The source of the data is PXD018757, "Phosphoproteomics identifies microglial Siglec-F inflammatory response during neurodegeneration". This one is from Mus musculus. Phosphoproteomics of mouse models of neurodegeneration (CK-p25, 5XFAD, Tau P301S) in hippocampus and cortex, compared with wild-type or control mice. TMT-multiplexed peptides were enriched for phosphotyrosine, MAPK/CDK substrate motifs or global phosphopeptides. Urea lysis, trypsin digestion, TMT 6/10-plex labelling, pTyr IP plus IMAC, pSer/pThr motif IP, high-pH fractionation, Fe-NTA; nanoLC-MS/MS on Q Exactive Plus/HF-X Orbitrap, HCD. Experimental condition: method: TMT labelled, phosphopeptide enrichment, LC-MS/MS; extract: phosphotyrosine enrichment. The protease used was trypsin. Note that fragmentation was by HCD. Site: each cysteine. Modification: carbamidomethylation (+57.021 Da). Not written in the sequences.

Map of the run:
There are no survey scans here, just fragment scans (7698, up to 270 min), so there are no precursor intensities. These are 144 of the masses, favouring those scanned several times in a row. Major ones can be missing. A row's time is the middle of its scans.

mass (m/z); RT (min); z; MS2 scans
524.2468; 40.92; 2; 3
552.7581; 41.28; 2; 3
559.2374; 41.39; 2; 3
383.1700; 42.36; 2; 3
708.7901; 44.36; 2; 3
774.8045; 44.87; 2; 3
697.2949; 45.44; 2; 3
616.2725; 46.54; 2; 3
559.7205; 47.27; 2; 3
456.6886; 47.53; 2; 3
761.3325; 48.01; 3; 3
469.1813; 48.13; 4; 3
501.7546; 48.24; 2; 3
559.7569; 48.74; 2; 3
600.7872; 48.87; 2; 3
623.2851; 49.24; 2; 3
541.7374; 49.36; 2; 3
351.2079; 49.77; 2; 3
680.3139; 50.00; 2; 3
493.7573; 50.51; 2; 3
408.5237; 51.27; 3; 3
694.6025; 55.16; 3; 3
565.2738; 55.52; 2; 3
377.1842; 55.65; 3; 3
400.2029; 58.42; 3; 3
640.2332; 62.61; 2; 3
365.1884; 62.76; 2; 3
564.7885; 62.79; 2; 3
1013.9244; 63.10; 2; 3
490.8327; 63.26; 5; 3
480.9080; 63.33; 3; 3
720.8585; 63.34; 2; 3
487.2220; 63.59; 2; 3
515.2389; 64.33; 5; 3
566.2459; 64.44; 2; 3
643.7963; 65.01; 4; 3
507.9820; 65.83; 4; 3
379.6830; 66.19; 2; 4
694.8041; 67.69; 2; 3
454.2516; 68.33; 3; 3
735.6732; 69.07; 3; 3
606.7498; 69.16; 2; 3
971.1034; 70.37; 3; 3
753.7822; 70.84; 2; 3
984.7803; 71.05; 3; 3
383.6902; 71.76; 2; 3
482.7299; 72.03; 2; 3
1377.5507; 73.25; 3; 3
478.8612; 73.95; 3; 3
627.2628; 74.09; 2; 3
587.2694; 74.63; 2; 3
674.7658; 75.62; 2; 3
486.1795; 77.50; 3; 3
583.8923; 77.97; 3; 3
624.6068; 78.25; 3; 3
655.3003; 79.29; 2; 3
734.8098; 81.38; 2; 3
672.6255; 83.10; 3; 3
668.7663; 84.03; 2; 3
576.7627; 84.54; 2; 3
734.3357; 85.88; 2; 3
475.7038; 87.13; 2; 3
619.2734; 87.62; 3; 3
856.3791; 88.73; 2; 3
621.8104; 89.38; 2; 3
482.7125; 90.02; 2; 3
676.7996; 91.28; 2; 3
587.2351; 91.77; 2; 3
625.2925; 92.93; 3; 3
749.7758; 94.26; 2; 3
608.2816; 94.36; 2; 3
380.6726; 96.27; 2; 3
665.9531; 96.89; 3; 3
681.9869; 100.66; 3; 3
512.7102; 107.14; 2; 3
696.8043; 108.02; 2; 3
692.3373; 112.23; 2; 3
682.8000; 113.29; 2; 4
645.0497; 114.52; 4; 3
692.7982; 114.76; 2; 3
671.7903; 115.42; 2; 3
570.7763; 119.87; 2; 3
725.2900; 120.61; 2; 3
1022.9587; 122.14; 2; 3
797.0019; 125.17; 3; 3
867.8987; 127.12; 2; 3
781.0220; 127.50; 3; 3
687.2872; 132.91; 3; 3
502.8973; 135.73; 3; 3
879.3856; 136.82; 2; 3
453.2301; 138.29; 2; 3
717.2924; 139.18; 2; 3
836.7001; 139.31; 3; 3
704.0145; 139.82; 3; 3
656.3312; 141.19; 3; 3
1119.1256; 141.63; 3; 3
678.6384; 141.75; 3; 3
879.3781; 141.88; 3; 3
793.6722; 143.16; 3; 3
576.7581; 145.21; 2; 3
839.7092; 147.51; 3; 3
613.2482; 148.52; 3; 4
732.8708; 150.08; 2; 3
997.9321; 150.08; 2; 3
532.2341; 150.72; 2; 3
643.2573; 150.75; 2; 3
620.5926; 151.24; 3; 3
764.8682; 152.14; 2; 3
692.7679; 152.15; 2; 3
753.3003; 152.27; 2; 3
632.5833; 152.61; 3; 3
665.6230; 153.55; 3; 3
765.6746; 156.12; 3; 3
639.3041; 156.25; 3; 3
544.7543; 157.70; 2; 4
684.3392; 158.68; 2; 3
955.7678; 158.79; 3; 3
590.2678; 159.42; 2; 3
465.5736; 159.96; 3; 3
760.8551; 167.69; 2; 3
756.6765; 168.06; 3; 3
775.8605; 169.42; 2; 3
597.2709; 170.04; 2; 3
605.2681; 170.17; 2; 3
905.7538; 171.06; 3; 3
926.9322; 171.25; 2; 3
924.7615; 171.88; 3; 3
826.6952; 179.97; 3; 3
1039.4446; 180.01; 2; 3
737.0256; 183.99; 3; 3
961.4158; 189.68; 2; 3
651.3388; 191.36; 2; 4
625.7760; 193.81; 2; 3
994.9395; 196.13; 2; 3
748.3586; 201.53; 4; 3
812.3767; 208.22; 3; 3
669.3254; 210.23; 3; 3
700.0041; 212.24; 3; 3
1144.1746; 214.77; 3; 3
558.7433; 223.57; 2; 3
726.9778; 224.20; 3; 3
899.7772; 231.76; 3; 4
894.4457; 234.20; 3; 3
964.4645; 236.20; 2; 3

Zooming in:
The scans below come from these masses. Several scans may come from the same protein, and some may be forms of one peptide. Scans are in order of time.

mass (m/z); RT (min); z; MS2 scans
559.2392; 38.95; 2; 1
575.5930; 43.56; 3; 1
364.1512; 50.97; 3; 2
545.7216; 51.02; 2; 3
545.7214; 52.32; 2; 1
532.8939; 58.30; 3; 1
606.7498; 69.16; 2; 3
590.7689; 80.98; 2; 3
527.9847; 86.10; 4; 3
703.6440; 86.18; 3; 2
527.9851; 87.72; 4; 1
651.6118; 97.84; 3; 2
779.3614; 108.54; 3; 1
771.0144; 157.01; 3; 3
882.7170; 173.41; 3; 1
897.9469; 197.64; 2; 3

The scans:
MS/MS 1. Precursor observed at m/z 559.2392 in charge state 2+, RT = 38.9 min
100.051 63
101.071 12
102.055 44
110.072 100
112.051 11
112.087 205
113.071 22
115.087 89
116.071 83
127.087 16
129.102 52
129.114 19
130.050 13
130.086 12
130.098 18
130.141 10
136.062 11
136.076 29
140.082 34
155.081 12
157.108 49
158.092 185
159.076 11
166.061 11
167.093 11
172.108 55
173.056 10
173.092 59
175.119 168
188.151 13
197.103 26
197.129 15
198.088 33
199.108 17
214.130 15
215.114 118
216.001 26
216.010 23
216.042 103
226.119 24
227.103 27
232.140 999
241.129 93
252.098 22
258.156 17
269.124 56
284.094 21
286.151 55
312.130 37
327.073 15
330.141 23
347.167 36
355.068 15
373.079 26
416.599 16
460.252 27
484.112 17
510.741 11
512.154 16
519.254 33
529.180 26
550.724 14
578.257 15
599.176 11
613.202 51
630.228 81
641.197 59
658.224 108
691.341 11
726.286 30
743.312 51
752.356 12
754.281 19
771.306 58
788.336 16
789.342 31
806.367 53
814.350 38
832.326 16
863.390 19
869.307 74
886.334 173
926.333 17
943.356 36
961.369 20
Best candidate: REY[Phospho]EIDGR (0.99)
From: Disks large homolog 4 (Dlg4, Q62108)
Assigned peaks:
175.119	y1
232.140	y2
347.167	y3
460.252	y4
832.326	y6
961.369	y7
286.151	b2
529.180	b3
658.224	b4
771.306	b5
886.334	b6
943.356	b7
157.108	y1-H2O
158.092	y1-NH3
214.130	y2-H2O
215.114	y2-NH3
330.141	y3-NH3
269.124	b2-NH3
512.154	b3-NH3
641.197	b4-NH3
754.281	b5-NH3
869.307	b6-NH3
926.333	b7-NH3
129.114	a1
258.156	a2
630.228	a4
743.312	a5
550.724	prec-NH3^2
173.056	internal DG
355.068	internal EY[Phospho]-H2O
373.079	internal EY[Phospho]
102.055	immonium E
112.087	immonium R-NH3
136.076	immonium Y
216.042	immonium Y(ph)

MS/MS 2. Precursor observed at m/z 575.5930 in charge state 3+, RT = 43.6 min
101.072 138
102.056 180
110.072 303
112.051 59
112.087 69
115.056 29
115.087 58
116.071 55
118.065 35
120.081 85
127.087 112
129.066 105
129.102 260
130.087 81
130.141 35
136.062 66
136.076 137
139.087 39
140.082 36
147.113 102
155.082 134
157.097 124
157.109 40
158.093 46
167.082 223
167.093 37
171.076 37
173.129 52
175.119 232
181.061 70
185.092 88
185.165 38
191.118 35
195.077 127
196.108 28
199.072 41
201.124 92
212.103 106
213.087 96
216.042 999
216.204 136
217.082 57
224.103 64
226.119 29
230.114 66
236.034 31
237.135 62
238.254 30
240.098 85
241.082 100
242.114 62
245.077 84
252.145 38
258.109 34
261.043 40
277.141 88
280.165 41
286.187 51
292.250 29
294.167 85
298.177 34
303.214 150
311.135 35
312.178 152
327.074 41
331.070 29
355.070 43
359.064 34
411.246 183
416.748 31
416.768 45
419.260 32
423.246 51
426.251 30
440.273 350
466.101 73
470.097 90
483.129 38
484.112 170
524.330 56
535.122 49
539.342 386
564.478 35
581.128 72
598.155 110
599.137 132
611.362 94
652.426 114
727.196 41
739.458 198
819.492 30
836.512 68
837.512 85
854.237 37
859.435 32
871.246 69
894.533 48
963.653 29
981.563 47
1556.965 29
Best candidate: QEY[Phospho]DESGPSIVHRK (0.99)
From: Actin, cytoplasmic 2 (Actg1, P63260) (or a close relative)
Assigned peaks:
147.113	y1
303.214	y2
440.273	y3
539.342	y4
652.426	y5
739.458	y6
836.512	y7
258.109	b2
129.102	y1-H2O
130.087	y1-NH3
286.187	y2-NH3
423.246	y3-NH3
240.098	b2-H2O
241.082	b2-NH3
483.129	b3-H2O
484.112	b3-NH3
598.155	b4-H2O
599.137	b4-NH3
727.196	b5-H2O
871.246	b7-H2O
101.072	a1
230.114	a2
224.103	internal SGP-H2O
242.114	internal SGP
280.165	internal PSI-H2O
298.177	internal PSI
102.056	immonium E
110.072	immonium H
112.087	immonium R-NH3
136.076	immonium Y
216.042	immonium Y(ph)

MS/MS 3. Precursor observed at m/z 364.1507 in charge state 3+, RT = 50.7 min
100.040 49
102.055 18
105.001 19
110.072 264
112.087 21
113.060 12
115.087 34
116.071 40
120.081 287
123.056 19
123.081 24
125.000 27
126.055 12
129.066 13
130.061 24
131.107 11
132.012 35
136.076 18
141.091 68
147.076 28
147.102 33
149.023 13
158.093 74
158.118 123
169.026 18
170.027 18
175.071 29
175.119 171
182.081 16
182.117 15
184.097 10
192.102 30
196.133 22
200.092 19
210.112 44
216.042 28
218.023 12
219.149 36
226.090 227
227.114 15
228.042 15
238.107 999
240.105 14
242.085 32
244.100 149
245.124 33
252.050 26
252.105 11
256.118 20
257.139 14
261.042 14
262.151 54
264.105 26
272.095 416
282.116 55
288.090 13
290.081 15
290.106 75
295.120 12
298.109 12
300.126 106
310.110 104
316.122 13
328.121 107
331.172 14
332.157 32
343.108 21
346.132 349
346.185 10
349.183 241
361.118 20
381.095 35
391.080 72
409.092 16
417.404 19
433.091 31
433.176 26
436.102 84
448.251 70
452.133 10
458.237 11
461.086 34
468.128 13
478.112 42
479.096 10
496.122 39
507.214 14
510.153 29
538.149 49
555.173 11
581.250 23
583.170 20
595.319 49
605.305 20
Best candidate: DY[Phospho]HFVSSR (0.99)
From: Disks large homolog 4 (Dlg4, Q62108)
Assigned peaks:
175.119	y1
262.151	y2
349.183	y3
448.251	y4
595.319	y5
496.122	b3
158.093	y1-NH3
245.124	y2-NH3
331.172	y3-H2O
332.157	y3-NH3
478.112	b3-H2O
468.128	a3
110.072	immonium H
112.087	immonium R-NH3
120.081	immonium F
136.076	immonium Y
216.042	immonium Y(ph)

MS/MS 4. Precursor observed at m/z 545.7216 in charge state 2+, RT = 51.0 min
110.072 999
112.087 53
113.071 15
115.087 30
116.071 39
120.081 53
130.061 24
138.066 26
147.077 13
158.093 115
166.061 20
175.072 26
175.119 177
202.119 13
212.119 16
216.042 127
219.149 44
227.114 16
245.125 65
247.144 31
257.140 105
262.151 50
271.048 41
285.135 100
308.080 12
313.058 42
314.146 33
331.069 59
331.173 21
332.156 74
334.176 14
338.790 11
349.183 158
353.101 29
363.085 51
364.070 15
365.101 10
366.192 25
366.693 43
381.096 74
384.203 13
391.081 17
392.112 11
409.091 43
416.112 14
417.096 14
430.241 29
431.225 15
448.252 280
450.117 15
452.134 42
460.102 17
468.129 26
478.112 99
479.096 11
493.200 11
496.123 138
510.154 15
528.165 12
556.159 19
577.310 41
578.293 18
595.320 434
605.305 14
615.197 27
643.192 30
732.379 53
The same neutral mass as scan 3, in a different charge state and at about the same time. Shared peaks include scan 3's b3, y1, y2, y3, y4 and y5.
Best candidate: DY[Phospho]HFVSSR (0.99)
From: Disks large homolog 4 (Dlg4, Q62108)
Assigned peaks:
175.119	y1
262.151	y2
349.183	y3
448.252	y4
595.320	y5
732.379	y6
366.693	y6^2
496.123	b3
643.192	b4
158.093	y1-NH3
245.125	y2-NH3
331.173	y3-H2O
332.156	y3-NH3
430.241	y4-H2O
431.225	y4-NH3
577.310	y5-H2O
578.293	y5-NH3
478.112	b3-H2O
331.069	a2
468.129	a3
615.197	a4
147.077	internal SS-CO
175.072	internal SS
219.149	internal FV-CO
247.144	internal FV
257.140	internal HF-CO
285.135	internal HF
334.176	internal FVS
353.101	internal Y[Phospho]H-CO
381.096	internal Y[Phospho]H
384.203	internal HFV
528.165	internal Y[Phospho]HF
110.072	immonium H
112.087	immonium R-NH3
120.081	immonium F
216.042	immonium Y(ph)

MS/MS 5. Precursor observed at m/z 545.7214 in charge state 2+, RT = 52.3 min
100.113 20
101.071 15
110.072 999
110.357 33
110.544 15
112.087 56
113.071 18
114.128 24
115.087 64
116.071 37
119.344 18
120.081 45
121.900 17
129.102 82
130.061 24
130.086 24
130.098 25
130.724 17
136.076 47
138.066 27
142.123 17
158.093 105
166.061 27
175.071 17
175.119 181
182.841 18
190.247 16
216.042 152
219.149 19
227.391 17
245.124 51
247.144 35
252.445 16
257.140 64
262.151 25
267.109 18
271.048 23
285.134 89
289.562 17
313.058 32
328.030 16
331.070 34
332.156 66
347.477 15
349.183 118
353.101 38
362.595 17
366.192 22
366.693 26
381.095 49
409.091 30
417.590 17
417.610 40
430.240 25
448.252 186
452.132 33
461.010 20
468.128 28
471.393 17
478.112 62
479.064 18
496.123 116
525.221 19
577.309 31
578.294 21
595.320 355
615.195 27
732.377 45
The same precursor as scan 4. Recurring here: that scan's b3, y1, y2, y3, y4, y5, y6 and y6^2.
Best candidate: DY[Phospho]HFVSSR (0.99)
From: Disks large homolog 4 (Dlg4, Q62108)
Assigned peaks:
175.119	y1
262.151	y2
349.183	y3
448.252	y4
595.320	y5
732.377	y6
366.693	y6^2
496.123	b3
158.093	y1-NH3
245.124	y2-NH3
332.156	y3-NH3
430.240	y4-H2O
577.309	y5-H2O
578.294	y5-NH3
478.112	b3-H2O
331.070	a2
468.128	a3
175.071	internal SS
219.149	internal FV-CO
247.144	internal FV
257.140	internal HF-CO
285.134	internal HF
353.101	internal Y[Phospho]H-CO
381.095	internal Y[Phospho]H
110.072	immonium H
112.087	immonium R-NH3
120.081	immonium F
136.076	immonium Y
216.042	immonium Y(ph)

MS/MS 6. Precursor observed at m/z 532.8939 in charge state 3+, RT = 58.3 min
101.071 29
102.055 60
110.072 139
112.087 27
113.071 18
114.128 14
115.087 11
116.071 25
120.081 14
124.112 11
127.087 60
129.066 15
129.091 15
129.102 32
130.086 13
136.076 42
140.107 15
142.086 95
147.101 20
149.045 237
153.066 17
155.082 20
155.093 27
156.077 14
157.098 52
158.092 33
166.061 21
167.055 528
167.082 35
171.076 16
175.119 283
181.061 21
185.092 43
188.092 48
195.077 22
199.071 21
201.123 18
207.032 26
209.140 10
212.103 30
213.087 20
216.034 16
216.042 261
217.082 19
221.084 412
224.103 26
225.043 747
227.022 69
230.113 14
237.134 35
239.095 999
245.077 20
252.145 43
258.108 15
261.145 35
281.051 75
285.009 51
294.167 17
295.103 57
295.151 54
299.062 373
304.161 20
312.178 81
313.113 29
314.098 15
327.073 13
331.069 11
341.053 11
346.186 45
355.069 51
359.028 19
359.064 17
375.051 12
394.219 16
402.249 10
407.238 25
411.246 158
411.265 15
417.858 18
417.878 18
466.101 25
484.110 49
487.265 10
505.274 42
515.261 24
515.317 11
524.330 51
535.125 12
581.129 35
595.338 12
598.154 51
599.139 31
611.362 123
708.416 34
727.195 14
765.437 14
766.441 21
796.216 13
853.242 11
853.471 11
Relative to scan 2, the neutral mass is about 128.10 Da lighter. Shared peaks include scan 2's b2. Shifted by that mass: that scan's y2 to 175.119 (y1 here), y3 to 312.178 (y2 here), y4 to 411.246 (y3 here), y5 to 524.330 (y4 here), y6 to 611.362 (y5 here).
Best candidate: QEY[Phospho]DESGPSIVHR (0.99)
From: Actin, cytoplasmic 2 (Actg1, P63260) (or a close relative)
Assigned peaks:
175.119	y1
312.178	y2
411.246	y3
524.330	y4
611.362	y5
708.416	y6
765.437	y7
258.108	b2
158.092	y1-NH3
294.167	y2-H2O
295.151	y2-NH3
394.219	y3-NH3
484.110	b3-NH3
598.154	b4-H2O
599.139	b4-NH3
727.195	b5-H2O
101.071	a1
230.113	a2
102.055	immonium E
110.072	immonium H
112.087	immonium R-NH3
136.076	immonium Y
216.042	immonium Y(ph)

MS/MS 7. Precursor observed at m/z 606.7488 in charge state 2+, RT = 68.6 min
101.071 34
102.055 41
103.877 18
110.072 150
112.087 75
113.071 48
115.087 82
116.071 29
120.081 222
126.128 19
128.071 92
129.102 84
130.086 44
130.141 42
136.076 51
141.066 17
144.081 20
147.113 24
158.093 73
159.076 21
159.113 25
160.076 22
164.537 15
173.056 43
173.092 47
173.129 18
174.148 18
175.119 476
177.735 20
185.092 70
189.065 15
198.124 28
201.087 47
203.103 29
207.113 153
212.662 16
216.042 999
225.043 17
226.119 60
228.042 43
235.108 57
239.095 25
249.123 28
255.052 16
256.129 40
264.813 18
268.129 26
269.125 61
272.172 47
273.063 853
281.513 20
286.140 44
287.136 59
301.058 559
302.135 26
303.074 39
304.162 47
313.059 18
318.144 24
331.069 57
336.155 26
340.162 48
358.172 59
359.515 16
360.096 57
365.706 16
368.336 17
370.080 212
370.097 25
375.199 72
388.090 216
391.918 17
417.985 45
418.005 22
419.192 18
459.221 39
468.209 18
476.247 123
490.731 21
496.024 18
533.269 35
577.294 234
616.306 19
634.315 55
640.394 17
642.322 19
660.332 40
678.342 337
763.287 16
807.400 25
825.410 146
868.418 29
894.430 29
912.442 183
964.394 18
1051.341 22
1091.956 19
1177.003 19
Best candidate: GY[Phospho]SFTTTAER (0.99)
From: Actin, cytoplasmic 2 (Actg1, P63260) (or a close relative)
Assigned peaks:
175.119	y1
304.162	y2
375.199	y3
476.247	y4
577.294	y5
678.342	y6
825.410	y7
912.442	y8
301.058	b2
388.090	b3
158.093	y1-NH3
287.136	y2-NH3
358.172	y3-NH3
459.221	y4-NH3
660.332	y6-H2O
807.400	y7-H2O
894.430	y8-H2O
370.080	b3-H2O
273.063	a2
360.096	a3
173.092	internal TA
185.092	internal TT-H2O
201.087	internal AE
203.103	internal TT
207.113	internal SF-CO
235.108	internal SF
249.123	internal FT
302.135	internal TAE
303.074	internal Y[Phospho]S-CO
313.059	internal Y[Phospho]S-H2O
318.144	internal SFT-H2O
331.069	internal Y[Phospho]S
336.155	internal SFT
102.055	immonium E
112.087	immonium R-NH3
120.081	immonium F
136.076	immonium Y
216.042	immonium Y(ph)

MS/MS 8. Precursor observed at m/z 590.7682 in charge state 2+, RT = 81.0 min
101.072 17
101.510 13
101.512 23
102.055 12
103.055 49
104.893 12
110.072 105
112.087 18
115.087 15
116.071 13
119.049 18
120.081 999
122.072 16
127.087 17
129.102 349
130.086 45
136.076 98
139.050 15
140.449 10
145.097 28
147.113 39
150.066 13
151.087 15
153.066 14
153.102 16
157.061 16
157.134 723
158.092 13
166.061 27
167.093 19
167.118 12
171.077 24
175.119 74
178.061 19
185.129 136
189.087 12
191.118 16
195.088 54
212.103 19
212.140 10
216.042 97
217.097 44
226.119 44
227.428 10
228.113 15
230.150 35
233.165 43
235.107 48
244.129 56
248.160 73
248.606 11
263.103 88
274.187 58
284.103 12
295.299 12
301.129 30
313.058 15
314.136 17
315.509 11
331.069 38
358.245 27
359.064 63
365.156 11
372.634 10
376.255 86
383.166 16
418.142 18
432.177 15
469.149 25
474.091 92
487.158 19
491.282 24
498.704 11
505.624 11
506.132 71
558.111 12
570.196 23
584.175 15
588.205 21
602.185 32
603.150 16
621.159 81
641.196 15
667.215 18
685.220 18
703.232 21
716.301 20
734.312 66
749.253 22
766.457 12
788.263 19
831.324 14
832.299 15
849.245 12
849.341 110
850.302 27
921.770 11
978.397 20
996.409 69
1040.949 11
Best candidate: ALFDY[Phospho]DKTK (0.99)
From: Disks large homolog 4 (Dlg4, Q62108) (or a close relative)
Assigned peaks:
147.113	y1
248.160	y2
376.255	y3
491.282	y4
734.312	y5
849.341	y6
996.409	y7
498.704	y7^2
185.129	b2
129.102	y1-H2O
130.086	y1-NH3
230.150	y2-H2O
358.245	y3-H2O
716.301	y5-H2O
831.324	y6-H2O
978.397	y7-H2O
167.118	b2-H2O
157.134	a2
235.107	internal FD-CO
244.129	internal DK
263.103	internal FD
331.069	internal DY[Phospho]-CO
359.064	internal DY[Phospho]
474.091	internal DY[Phospho]D
487.158	internal Y[Phospho]DK
506.132	internal FDY[Phospho]
588.205	internal Y[Phospho]DKT
602.185	internal DY[Phospho]DK
621.159	internal FDY[Phospho]D
120.081	immonium F
136.076	immonium Y
216.042	immonium Y(ph)

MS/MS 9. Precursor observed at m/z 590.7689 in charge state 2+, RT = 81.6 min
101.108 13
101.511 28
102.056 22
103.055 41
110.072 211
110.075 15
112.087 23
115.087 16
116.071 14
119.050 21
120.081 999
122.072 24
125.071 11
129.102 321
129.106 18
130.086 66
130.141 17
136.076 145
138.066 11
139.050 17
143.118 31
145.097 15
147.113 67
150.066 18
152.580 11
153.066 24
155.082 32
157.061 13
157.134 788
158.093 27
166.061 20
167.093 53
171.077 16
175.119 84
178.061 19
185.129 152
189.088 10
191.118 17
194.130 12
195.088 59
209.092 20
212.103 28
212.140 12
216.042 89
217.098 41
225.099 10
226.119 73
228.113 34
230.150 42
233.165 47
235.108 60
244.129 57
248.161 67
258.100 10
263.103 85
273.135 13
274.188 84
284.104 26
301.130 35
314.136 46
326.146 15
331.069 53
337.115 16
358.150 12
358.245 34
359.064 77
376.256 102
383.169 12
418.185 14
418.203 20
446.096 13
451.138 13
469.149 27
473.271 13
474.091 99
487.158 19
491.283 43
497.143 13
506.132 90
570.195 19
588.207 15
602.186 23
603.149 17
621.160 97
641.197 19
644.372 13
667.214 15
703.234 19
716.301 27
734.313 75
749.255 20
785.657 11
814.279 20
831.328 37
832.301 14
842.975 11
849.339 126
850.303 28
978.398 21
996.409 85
The same precursor as scan 8. Shared peaks include that scan's b2, y1, y2, y3, y4, y5, y6 and y7.
Best candidate: ALFDY[Phospho]DKTK (0.99)
From: Disks large homolog 4 (Dlg4, Q62108) (or a close relative)
Assigned peaks:
147.113	y1
248.161	y2
376.256	y3
491.283	y4
734.313	y5
849.339	y6
996.409	y7
185.129	b2
129.102	y1-H2O
130.086	y1-NH3
230.150	y2-H2O
358.245	y3-H2O
473.271	y4-H2O
716.301	y5-H2O
831.328	y6-H2O
978.398	y7-H2O
157.134	a2
235.108	internal FD-CO
244.129	internal DK
263.103	internal FD
331.069	internal DY[Phospho]-CO
359.064	internal DY[Phospho]
474.091	internal DY[Phospho]D
487.158	internal Y[Phospho]DK
506.132	internal FDY[Phospho]
588.207	internal Y[Phospho]DKT
602.186	internal DY[Phospho]DK
621.160	internal FDY[Phospho]D
101.108	immonium K
120.081	immonium F
136.076	immonium Y
216.042	immonium Y(ph)

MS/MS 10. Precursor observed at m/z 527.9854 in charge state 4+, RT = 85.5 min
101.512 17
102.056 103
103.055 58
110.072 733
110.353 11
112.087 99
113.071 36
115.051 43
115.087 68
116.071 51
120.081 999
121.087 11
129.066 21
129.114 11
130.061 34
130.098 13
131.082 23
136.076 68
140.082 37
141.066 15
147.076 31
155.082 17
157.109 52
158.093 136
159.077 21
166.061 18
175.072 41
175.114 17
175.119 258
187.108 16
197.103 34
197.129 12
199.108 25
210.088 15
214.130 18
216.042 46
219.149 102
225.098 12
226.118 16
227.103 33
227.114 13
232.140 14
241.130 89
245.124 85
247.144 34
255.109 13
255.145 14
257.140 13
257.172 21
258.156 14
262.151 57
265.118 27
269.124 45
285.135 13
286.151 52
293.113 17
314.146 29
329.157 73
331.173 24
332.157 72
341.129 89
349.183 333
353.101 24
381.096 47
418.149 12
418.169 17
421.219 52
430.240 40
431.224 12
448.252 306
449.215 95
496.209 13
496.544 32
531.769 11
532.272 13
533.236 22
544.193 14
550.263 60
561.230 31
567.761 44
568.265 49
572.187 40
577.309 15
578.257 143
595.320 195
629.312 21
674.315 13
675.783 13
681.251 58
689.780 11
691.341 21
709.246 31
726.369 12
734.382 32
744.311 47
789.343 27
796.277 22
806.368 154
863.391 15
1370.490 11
Relative to scan 3, the neutral mass is about 1018.48 Da heavier. Recurring here: that scan's y1, y2, y3, y4 and y5.
Best candidate: REYEIDGRDY[Phospho]HFVSSR (0.99)
From: Disks large homolog 4 (Dlg4, Q62108)
Assigned peaks:
175.119	y1
262.151	y2
349.183	y3
448.252	y4
595.320	y5
286.151	b2
449.215	b3
578.257	b4
691.341	b5
806.368	b6
863.391	b7
567.761	b9^2
157.109	y1-H2O
158.093	y1-NH3
245.124	y2-NH3
331.173	y3-H2O
332.157	y3-NH3
430.240	y4-H2O
431.224	y4-NH3
577.309	y5-H2O
269.124	b2-NH3
561.230	b4-NH3
674.315	b5-NH3
789.343	b6-NH3
129.114	a1
258.156	a2
421.219	a3
550.263	a4
147.076	internal SS-CO
175.072	internal SS
187.108	internal VS
214.130	internal GR
219.149	internal FV-CO
247.144	internal FV
257.140	internal HF-CO
265.118	internal EY-CO
285.135	internal HF
293.113	internal EY
329.157	internal DGR
353.101	internal Y[Phospho]H-CO
381.096	internal Y[Phospho]H
572.187	internal GRDY[Phospho]
102.056	immonium E
110.072	immonium H
112.087	immonium R-NH3
120.081	immonium F
136.076	immonium Y
216.042	immonium Y(ph)
568.265	b9^2 M+1

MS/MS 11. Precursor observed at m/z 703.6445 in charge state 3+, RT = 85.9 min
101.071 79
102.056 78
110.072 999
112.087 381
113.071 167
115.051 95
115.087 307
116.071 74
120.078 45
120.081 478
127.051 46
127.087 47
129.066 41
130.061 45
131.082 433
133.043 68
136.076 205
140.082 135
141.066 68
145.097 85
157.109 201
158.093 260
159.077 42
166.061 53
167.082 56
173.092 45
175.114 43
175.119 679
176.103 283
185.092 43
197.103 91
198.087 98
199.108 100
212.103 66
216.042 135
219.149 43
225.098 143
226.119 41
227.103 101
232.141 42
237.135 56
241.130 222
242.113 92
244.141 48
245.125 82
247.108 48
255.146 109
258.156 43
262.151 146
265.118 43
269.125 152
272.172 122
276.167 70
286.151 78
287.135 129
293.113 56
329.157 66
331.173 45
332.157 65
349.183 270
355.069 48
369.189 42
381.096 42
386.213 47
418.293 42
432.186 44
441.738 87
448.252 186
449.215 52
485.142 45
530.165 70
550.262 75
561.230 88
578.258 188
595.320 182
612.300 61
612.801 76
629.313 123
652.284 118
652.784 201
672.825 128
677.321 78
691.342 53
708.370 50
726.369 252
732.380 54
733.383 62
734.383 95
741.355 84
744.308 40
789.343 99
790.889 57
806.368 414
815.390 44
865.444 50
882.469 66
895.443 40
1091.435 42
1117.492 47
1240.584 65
The same neutral mass as scan 10, in a different charge state and at about the same time. The peaks in common include scan 10's b4, b5, b6, y1, y2, y3, y4 and y5.
Best candidate: REYEIDGRDY[Phospho]HFVSSR (0.99)
From: Disks large homolog 4 (Dlg4, Q62108)
Assigned peaks:
175.119	y1
262.151	y2
349.183	y3
448.252	y4
595.320	y5
732.380	y6
652.284	y10^2
286.151	b2
449.215	b3
578.258	b4
691.342	b5
806.368	b6
157.109	y1-H2O
158.093	y1-NH3
244.141	y2-H2O
245.125	y2-NH3
331.173	y3-H2O
332.157	y3-NH3
269.125	b2-NH3
432.186	b3-NH3
561.230	b4-NH3
789.343	b6-NH3
1117.492	b9-NH3
258.156	a2
550.262	a4
265.118	internal EY-CO
293.113	internal EY
329.157	internal DGR
381.096	internal Y[Phospho]H
102.056	immonium E
110.072	immonium H
112.087	immonium R-NH3
120.081	immonium F
136.076	immonium Y
216.042	immonium Y(ph)

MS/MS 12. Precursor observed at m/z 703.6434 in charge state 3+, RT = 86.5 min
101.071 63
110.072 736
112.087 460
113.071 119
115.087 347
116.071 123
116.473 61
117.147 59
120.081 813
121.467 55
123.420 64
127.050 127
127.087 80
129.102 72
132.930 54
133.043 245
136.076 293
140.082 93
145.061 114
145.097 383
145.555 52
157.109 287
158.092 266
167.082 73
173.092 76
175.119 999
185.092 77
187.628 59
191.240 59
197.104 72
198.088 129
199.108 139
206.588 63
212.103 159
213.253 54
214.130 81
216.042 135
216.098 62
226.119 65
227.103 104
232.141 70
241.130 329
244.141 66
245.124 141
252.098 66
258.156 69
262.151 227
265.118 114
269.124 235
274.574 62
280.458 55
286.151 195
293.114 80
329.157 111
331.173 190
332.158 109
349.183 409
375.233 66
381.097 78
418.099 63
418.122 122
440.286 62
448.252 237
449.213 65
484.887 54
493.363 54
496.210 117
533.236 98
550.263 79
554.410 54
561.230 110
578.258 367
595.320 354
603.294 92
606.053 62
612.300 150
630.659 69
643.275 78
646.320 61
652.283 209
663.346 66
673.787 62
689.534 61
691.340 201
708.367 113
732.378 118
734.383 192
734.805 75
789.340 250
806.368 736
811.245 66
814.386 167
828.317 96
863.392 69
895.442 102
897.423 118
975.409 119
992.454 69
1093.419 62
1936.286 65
Same precursor as scan 11. Recurring here: scan 11's b6, y1, y2, y3, y4, y5, y6 and y10^2.
Best candidate: REYEIDGRDY[Phospho]HFVSSR (0.99)
From: Disks large homolog 4 (Dlg4, Q62108)
Assigned peaks:
175.119	y1
262.151	y2
349.183	y3
448.252	y4
595.320	y5
732.378	y6
975.409	y7
652.283	y10^2
286.151	b2
449.213	b3
578.258	b4
691.340	b5
806.368	b6
863.392	b7
157.109	y1-H2O
158.092	y1-NH3
244.141	y2-H2O
245.124	y2-NH3
331.173	y3-H2O
332.158	y3-NH3
643.275	y10-H2O^2
269.124	b2-NH3
561.230	b4-NH3
789.340	b6-NH3
258.156	a2
550.263	a4
663.346	a5
214.130	internal GR
265.118	internal EY-CO
293.114	internal EY
329.157	internal DGR
381.097	internal Y[Phospho]H
110.072	immonium H
112.087	immonium R-NH3
120.081	immonium F
136.076	immonium Y
216.042	immonium Y(ph)

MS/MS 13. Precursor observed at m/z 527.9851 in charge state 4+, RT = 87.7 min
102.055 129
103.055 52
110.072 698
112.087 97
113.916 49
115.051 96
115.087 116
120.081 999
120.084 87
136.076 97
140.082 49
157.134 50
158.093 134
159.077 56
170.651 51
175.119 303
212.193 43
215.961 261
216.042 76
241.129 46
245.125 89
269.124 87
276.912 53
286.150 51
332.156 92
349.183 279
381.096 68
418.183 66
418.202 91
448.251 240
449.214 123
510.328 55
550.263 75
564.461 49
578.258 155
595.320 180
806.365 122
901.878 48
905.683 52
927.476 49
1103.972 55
The same neutral mass as scan 11, in a different charge state, but 2 min later. The peaks in common include scan 11's b2, b3, b4, b6, y1, y3, y4 and y5.
Best candidate: REYEIDGRDY[Phospho]HFVSSR (0.99)
From: Disks large homolog 4 (Dlg4, Q62108)
Assigned peaks:
175.119	y1
349.183	y3
448.251	y4
595.320	y5
286.150	b2
449.214	b3
578.258	b4
806.365	b6
158.093	y1-NH3
245.125	y2-NH3
332.156	y3-NH3
269.124	b2-NH3
550.263	a4
381.096	internal Y[Phospho]H
102.055	immonium E
110.072	immonium H
112.087	immonium R-NH3
120.081	immonium F
136.076	immonium Y
216.042	immonium Y(ph)

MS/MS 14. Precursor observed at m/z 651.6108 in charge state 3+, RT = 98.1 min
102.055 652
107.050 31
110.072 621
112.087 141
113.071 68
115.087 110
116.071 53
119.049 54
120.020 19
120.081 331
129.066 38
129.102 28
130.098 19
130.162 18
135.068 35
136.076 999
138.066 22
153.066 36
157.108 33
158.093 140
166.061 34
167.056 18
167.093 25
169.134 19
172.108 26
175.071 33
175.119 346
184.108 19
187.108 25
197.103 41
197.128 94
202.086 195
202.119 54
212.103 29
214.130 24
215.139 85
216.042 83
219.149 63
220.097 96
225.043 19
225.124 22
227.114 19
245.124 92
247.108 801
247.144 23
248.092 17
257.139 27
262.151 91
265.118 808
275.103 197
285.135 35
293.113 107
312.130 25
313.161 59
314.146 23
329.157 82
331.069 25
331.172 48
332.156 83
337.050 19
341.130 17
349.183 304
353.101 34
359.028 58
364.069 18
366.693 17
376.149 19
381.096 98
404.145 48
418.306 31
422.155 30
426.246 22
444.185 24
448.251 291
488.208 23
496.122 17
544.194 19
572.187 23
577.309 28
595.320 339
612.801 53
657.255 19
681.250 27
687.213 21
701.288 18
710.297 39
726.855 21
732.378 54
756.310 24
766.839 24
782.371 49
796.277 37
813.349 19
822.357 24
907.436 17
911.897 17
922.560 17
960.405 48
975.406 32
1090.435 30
Relative to scan 12, this peptide measures about 156.10 Da lighter. The peaks in common include scan 12's y1, y2, y3, y4, y5, y6 and y7. Shifted by that mass: that scan's b3 to 293.113 (b2 here), b4 to 422.155 (b3 here).
Best candidate: EYEIDGRDY[Phospho]HFVSSR (0.98)
From: Disks large homolog 4 (Dlg4, Q62108)
Assigned peaks:
175.119	y1
262.151	y2
349.183	y3
448.251	y4
595.320	y5
732.378	y6
366.693	y6^2
975.406	y7
488.208	y7^2
1090.435	y8
293.113	b2
422.155	b3
157.108	y1-H2O
158.093	y1-NH3
245.124	y2-NH3
331.172	y3-H2O
332.156	y3-NH3
577.309	y5-H2O
701.288	y11-NH3^2
275.103	b2-H2O
404.145	b3-H2O
960.405	b8-H2O
102.055	a1
265.118	a2
175.071	internal SS
187.108	internal VS
214.130	internal GR
219.149	internal FV-CO
247.144	internal FV
257.139	internal HF-CO
285.135	internal HF
329.157	internal DGR
353.101	internal Y[Phospho]H-CO
381.096	internal Y[Phospho]H
444.185	internal DGRD
496.122	internal DY[Phospho]H
572.187	internal GRDY[Phospho]
110.072	immonium H
112.087	immonium R-NH3
120.081	immonium F
136.076	immonium Y
216.042	immonium Y(ph)

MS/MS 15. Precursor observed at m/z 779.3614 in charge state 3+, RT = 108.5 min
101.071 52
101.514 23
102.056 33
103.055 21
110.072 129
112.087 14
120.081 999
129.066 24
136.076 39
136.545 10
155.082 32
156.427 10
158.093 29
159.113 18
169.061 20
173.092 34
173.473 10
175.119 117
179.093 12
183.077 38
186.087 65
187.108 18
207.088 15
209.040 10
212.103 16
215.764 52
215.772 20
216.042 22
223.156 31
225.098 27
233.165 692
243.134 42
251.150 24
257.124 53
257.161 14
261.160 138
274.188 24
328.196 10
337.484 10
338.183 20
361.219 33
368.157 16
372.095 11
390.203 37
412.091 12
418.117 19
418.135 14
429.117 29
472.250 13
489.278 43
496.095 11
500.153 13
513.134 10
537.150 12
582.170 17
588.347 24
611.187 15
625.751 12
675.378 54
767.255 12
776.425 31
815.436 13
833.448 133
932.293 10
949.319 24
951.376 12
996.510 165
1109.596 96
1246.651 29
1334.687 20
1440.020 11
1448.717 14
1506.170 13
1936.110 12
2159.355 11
Best candidate: FIEAGQY[Phospho]NSHLYGTSVQSVR (0.85) / FIEAGQYNS[Phospho]HLYGTSVQSVR (0.10)
From: Disks large homolog 4 (Dlg4, Q62108)
Assigned peaks (best match):
175.119	y1
274.188	y2
361.219	y3
489.278	y4
588.347	y5
675.378	y6
776.425	y7
833.448	y8
996.510	y9
1109.596	y10
1246.651	y11
261.160	b2
390.203	b3
158.093	y1-NH3
257.161	y2-NH3
472.250	y4-NH3
815.436	y8-H2O
233.165	a2
129.066	internal AG
159.113	internal SV-CO
186.087	internal GQ
187.108	internal SV
207.088	internal SH-H2O
223.156	internal HL-CO
225.098	internal SH
243.134	internal IE
251.150	internal HL
257.124	internal AGQ
338.183	internal SHL
372.095	internal QY[Phospho]
429.117	internal GQY[Phospho]
500.153	internal AGQY[Phospho]
582.170	internal Y[Phospho]NSH
101.071	immonium Q
102.056	immonium E
110.072	immonium H
112.087	immonium R-NH3
120.081	immonium F
136.076	immonium Y
216.042	immonium Y(ph)

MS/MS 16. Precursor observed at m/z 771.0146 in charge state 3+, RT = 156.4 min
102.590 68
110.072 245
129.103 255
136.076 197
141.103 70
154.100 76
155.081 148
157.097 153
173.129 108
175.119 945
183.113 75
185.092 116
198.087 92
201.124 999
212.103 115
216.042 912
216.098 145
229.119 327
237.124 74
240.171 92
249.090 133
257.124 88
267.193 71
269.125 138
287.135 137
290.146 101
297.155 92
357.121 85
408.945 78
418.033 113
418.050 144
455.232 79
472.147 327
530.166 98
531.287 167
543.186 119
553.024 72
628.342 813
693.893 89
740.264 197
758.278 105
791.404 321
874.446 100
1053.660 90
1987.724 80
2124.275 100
Best candidate: DLY[Phospho]ANTVLSGGTTM[Oxidation]YPGIADR (0.45) / DLY[Phospho]ANTVLSGGTTM[Oxidation]YPGLADR (0.45)
From: Actin, cytoplasmic 2 (Actg1, P63260) (or a close relative)
Assigned peaks (best match):
175.119	y1
290.146	y2
531.287	y5
628.342	y6
791.404	y7
229.119	b2
472.147	b3
543.186	b4
758.278	b6
874.446	y8-CH4SO
740.264	b6-H2O
201.124	a2
155.081	internal PG
198.087	internal NT-H2O
216.098	internal NT
249.090	internal TM[Oxidation]
269.125	internal ANT-H2O
287.135	internal ANT
357.121	internal LY[Phospho]
530.166	internal Y[Phospho]ANT
136.076	immonium Y
216.042	immonium Y(ph)

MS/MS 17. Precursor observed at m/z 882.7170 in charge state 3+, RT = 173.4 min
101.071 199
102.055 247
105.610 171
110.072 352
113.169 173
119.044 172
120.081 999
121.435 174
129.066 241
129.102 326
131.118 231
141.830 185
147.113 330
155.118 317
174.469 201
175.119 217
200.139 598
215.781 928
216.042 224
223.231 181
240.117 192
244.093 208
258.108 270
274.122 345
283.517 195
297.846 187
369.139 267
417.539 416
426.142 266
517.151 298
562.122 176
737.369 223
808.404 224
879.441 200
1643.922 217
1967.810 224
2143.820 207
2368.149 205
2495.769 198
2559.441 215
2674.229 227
Best candidate: LCY[Phospho]VALDFEQEM[Oxidation]ATAASSSSLEK (0.90)
From: Actin, cytoplasmic 2 (Actg1, P63260) (or a close relative)
Assigned peaks:
147.113	y1
737.369	y7
808.404	y8
879.441	y9
274.122	b2
517.151	b3
129.102	y1-H2O
101.071	immonium Q
102.055	immonium E
120.081	immonium F
216.042	immonium Y(ph)

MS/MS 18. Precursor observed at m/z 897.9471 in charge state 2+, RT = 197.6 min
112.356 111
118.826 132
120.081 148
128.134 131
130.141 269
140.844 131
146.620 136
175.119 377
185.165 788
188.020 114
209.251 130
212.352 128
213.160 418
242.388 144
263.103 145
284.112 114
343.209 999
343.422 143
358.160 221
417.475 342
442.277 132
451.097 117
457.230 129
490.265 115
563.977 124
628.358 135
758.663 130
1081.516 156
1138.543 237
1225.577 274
Best candidate: VIEDLSGPY[Phospho]IWVPAR (0.99)
From: Disks large homolog 4 (Dlg4, Q62108)
Assigned peaks:
175.119	y1
343.209	y3
442.277	y4
628.358	y5
1081.516	y8
1138.543	y9
1225.577	y10
213.160	b2
457.230	b4
185.165	a2
358.160	internal IED

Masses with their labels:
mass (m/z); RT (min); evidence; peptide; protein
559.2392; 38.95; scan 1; REY[Phospho]EIDGR; Dlg4
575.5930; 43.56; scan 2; QEY[Phospho]DESGPSIVHRK; Actg1 (or a close relative)
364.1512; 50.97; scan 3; DY[Phospho]HFVSSR; Dlg4
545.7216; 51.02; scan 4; DY[Phospho]HFVSSR; Dlg4
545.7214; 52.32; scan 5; DY[Phospho]HFVSSR; Dlg4
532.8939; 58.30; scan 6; QEY[Phospho]DESGPSIVHR; Actg1 (or a close relative)
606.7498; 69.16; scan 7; GY[Phospho]SFTTTAER; Actg1 (or a close relative)
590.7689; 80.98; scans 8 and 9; ALFDY[Phospho]DKTK; Dlg4 (or a close relative)
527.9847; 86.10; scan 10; REYEIDGRDY[Phospho]HFVSSR; Dlg4
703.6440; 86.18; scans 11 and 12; REYEIDGRDY[Phospho]HFVSSR; Dlg4
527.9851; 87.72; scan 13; REYEIDGRDY[Phospho]HFVSSR; Dlg4
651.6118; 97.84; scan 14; EYEIDGRDY[Phospho]HFVSSR; Dlg4
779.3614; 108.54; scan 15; FIEAGQY[Phospho]NSHLYGTSVQSVR (site uncertain); Dlg4
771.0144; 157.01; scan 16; DLY[Phospho]ANTVLSGGTTM[Oxidation]YPGIADR (I or L uncertain); Actg1 (or a close relative)
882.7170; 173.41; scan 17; LCY[Phospho]VALDFEQEM[Oxidation]ATAASSSSLEK; Actg1 (or a close relative)
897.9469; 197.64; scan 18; VIEDLSGPY[Phospho]IWVPAR; Dlg4

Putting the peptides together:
- Scans 1, 3, 4, 5, 8, 9, 10, 11, 12, 13, 14, 15 and 18: 7 peptides of Disks large homolog 4 (Dlg4, Q62108). These scans cover residues 435-443, 571-586, 598-617 and 707-721 of its 724 residues. 1 of the peptides could also come from a close relative.
- Scans 2, 6, 7, 16 and 17: 5 peptides of Actin, cytoplasmic 2 (Actg1, P63260). These scans cover residues 197-206, 216-238, 292-312 and 360-373 of its 375 residues. Each could also come from a close relative.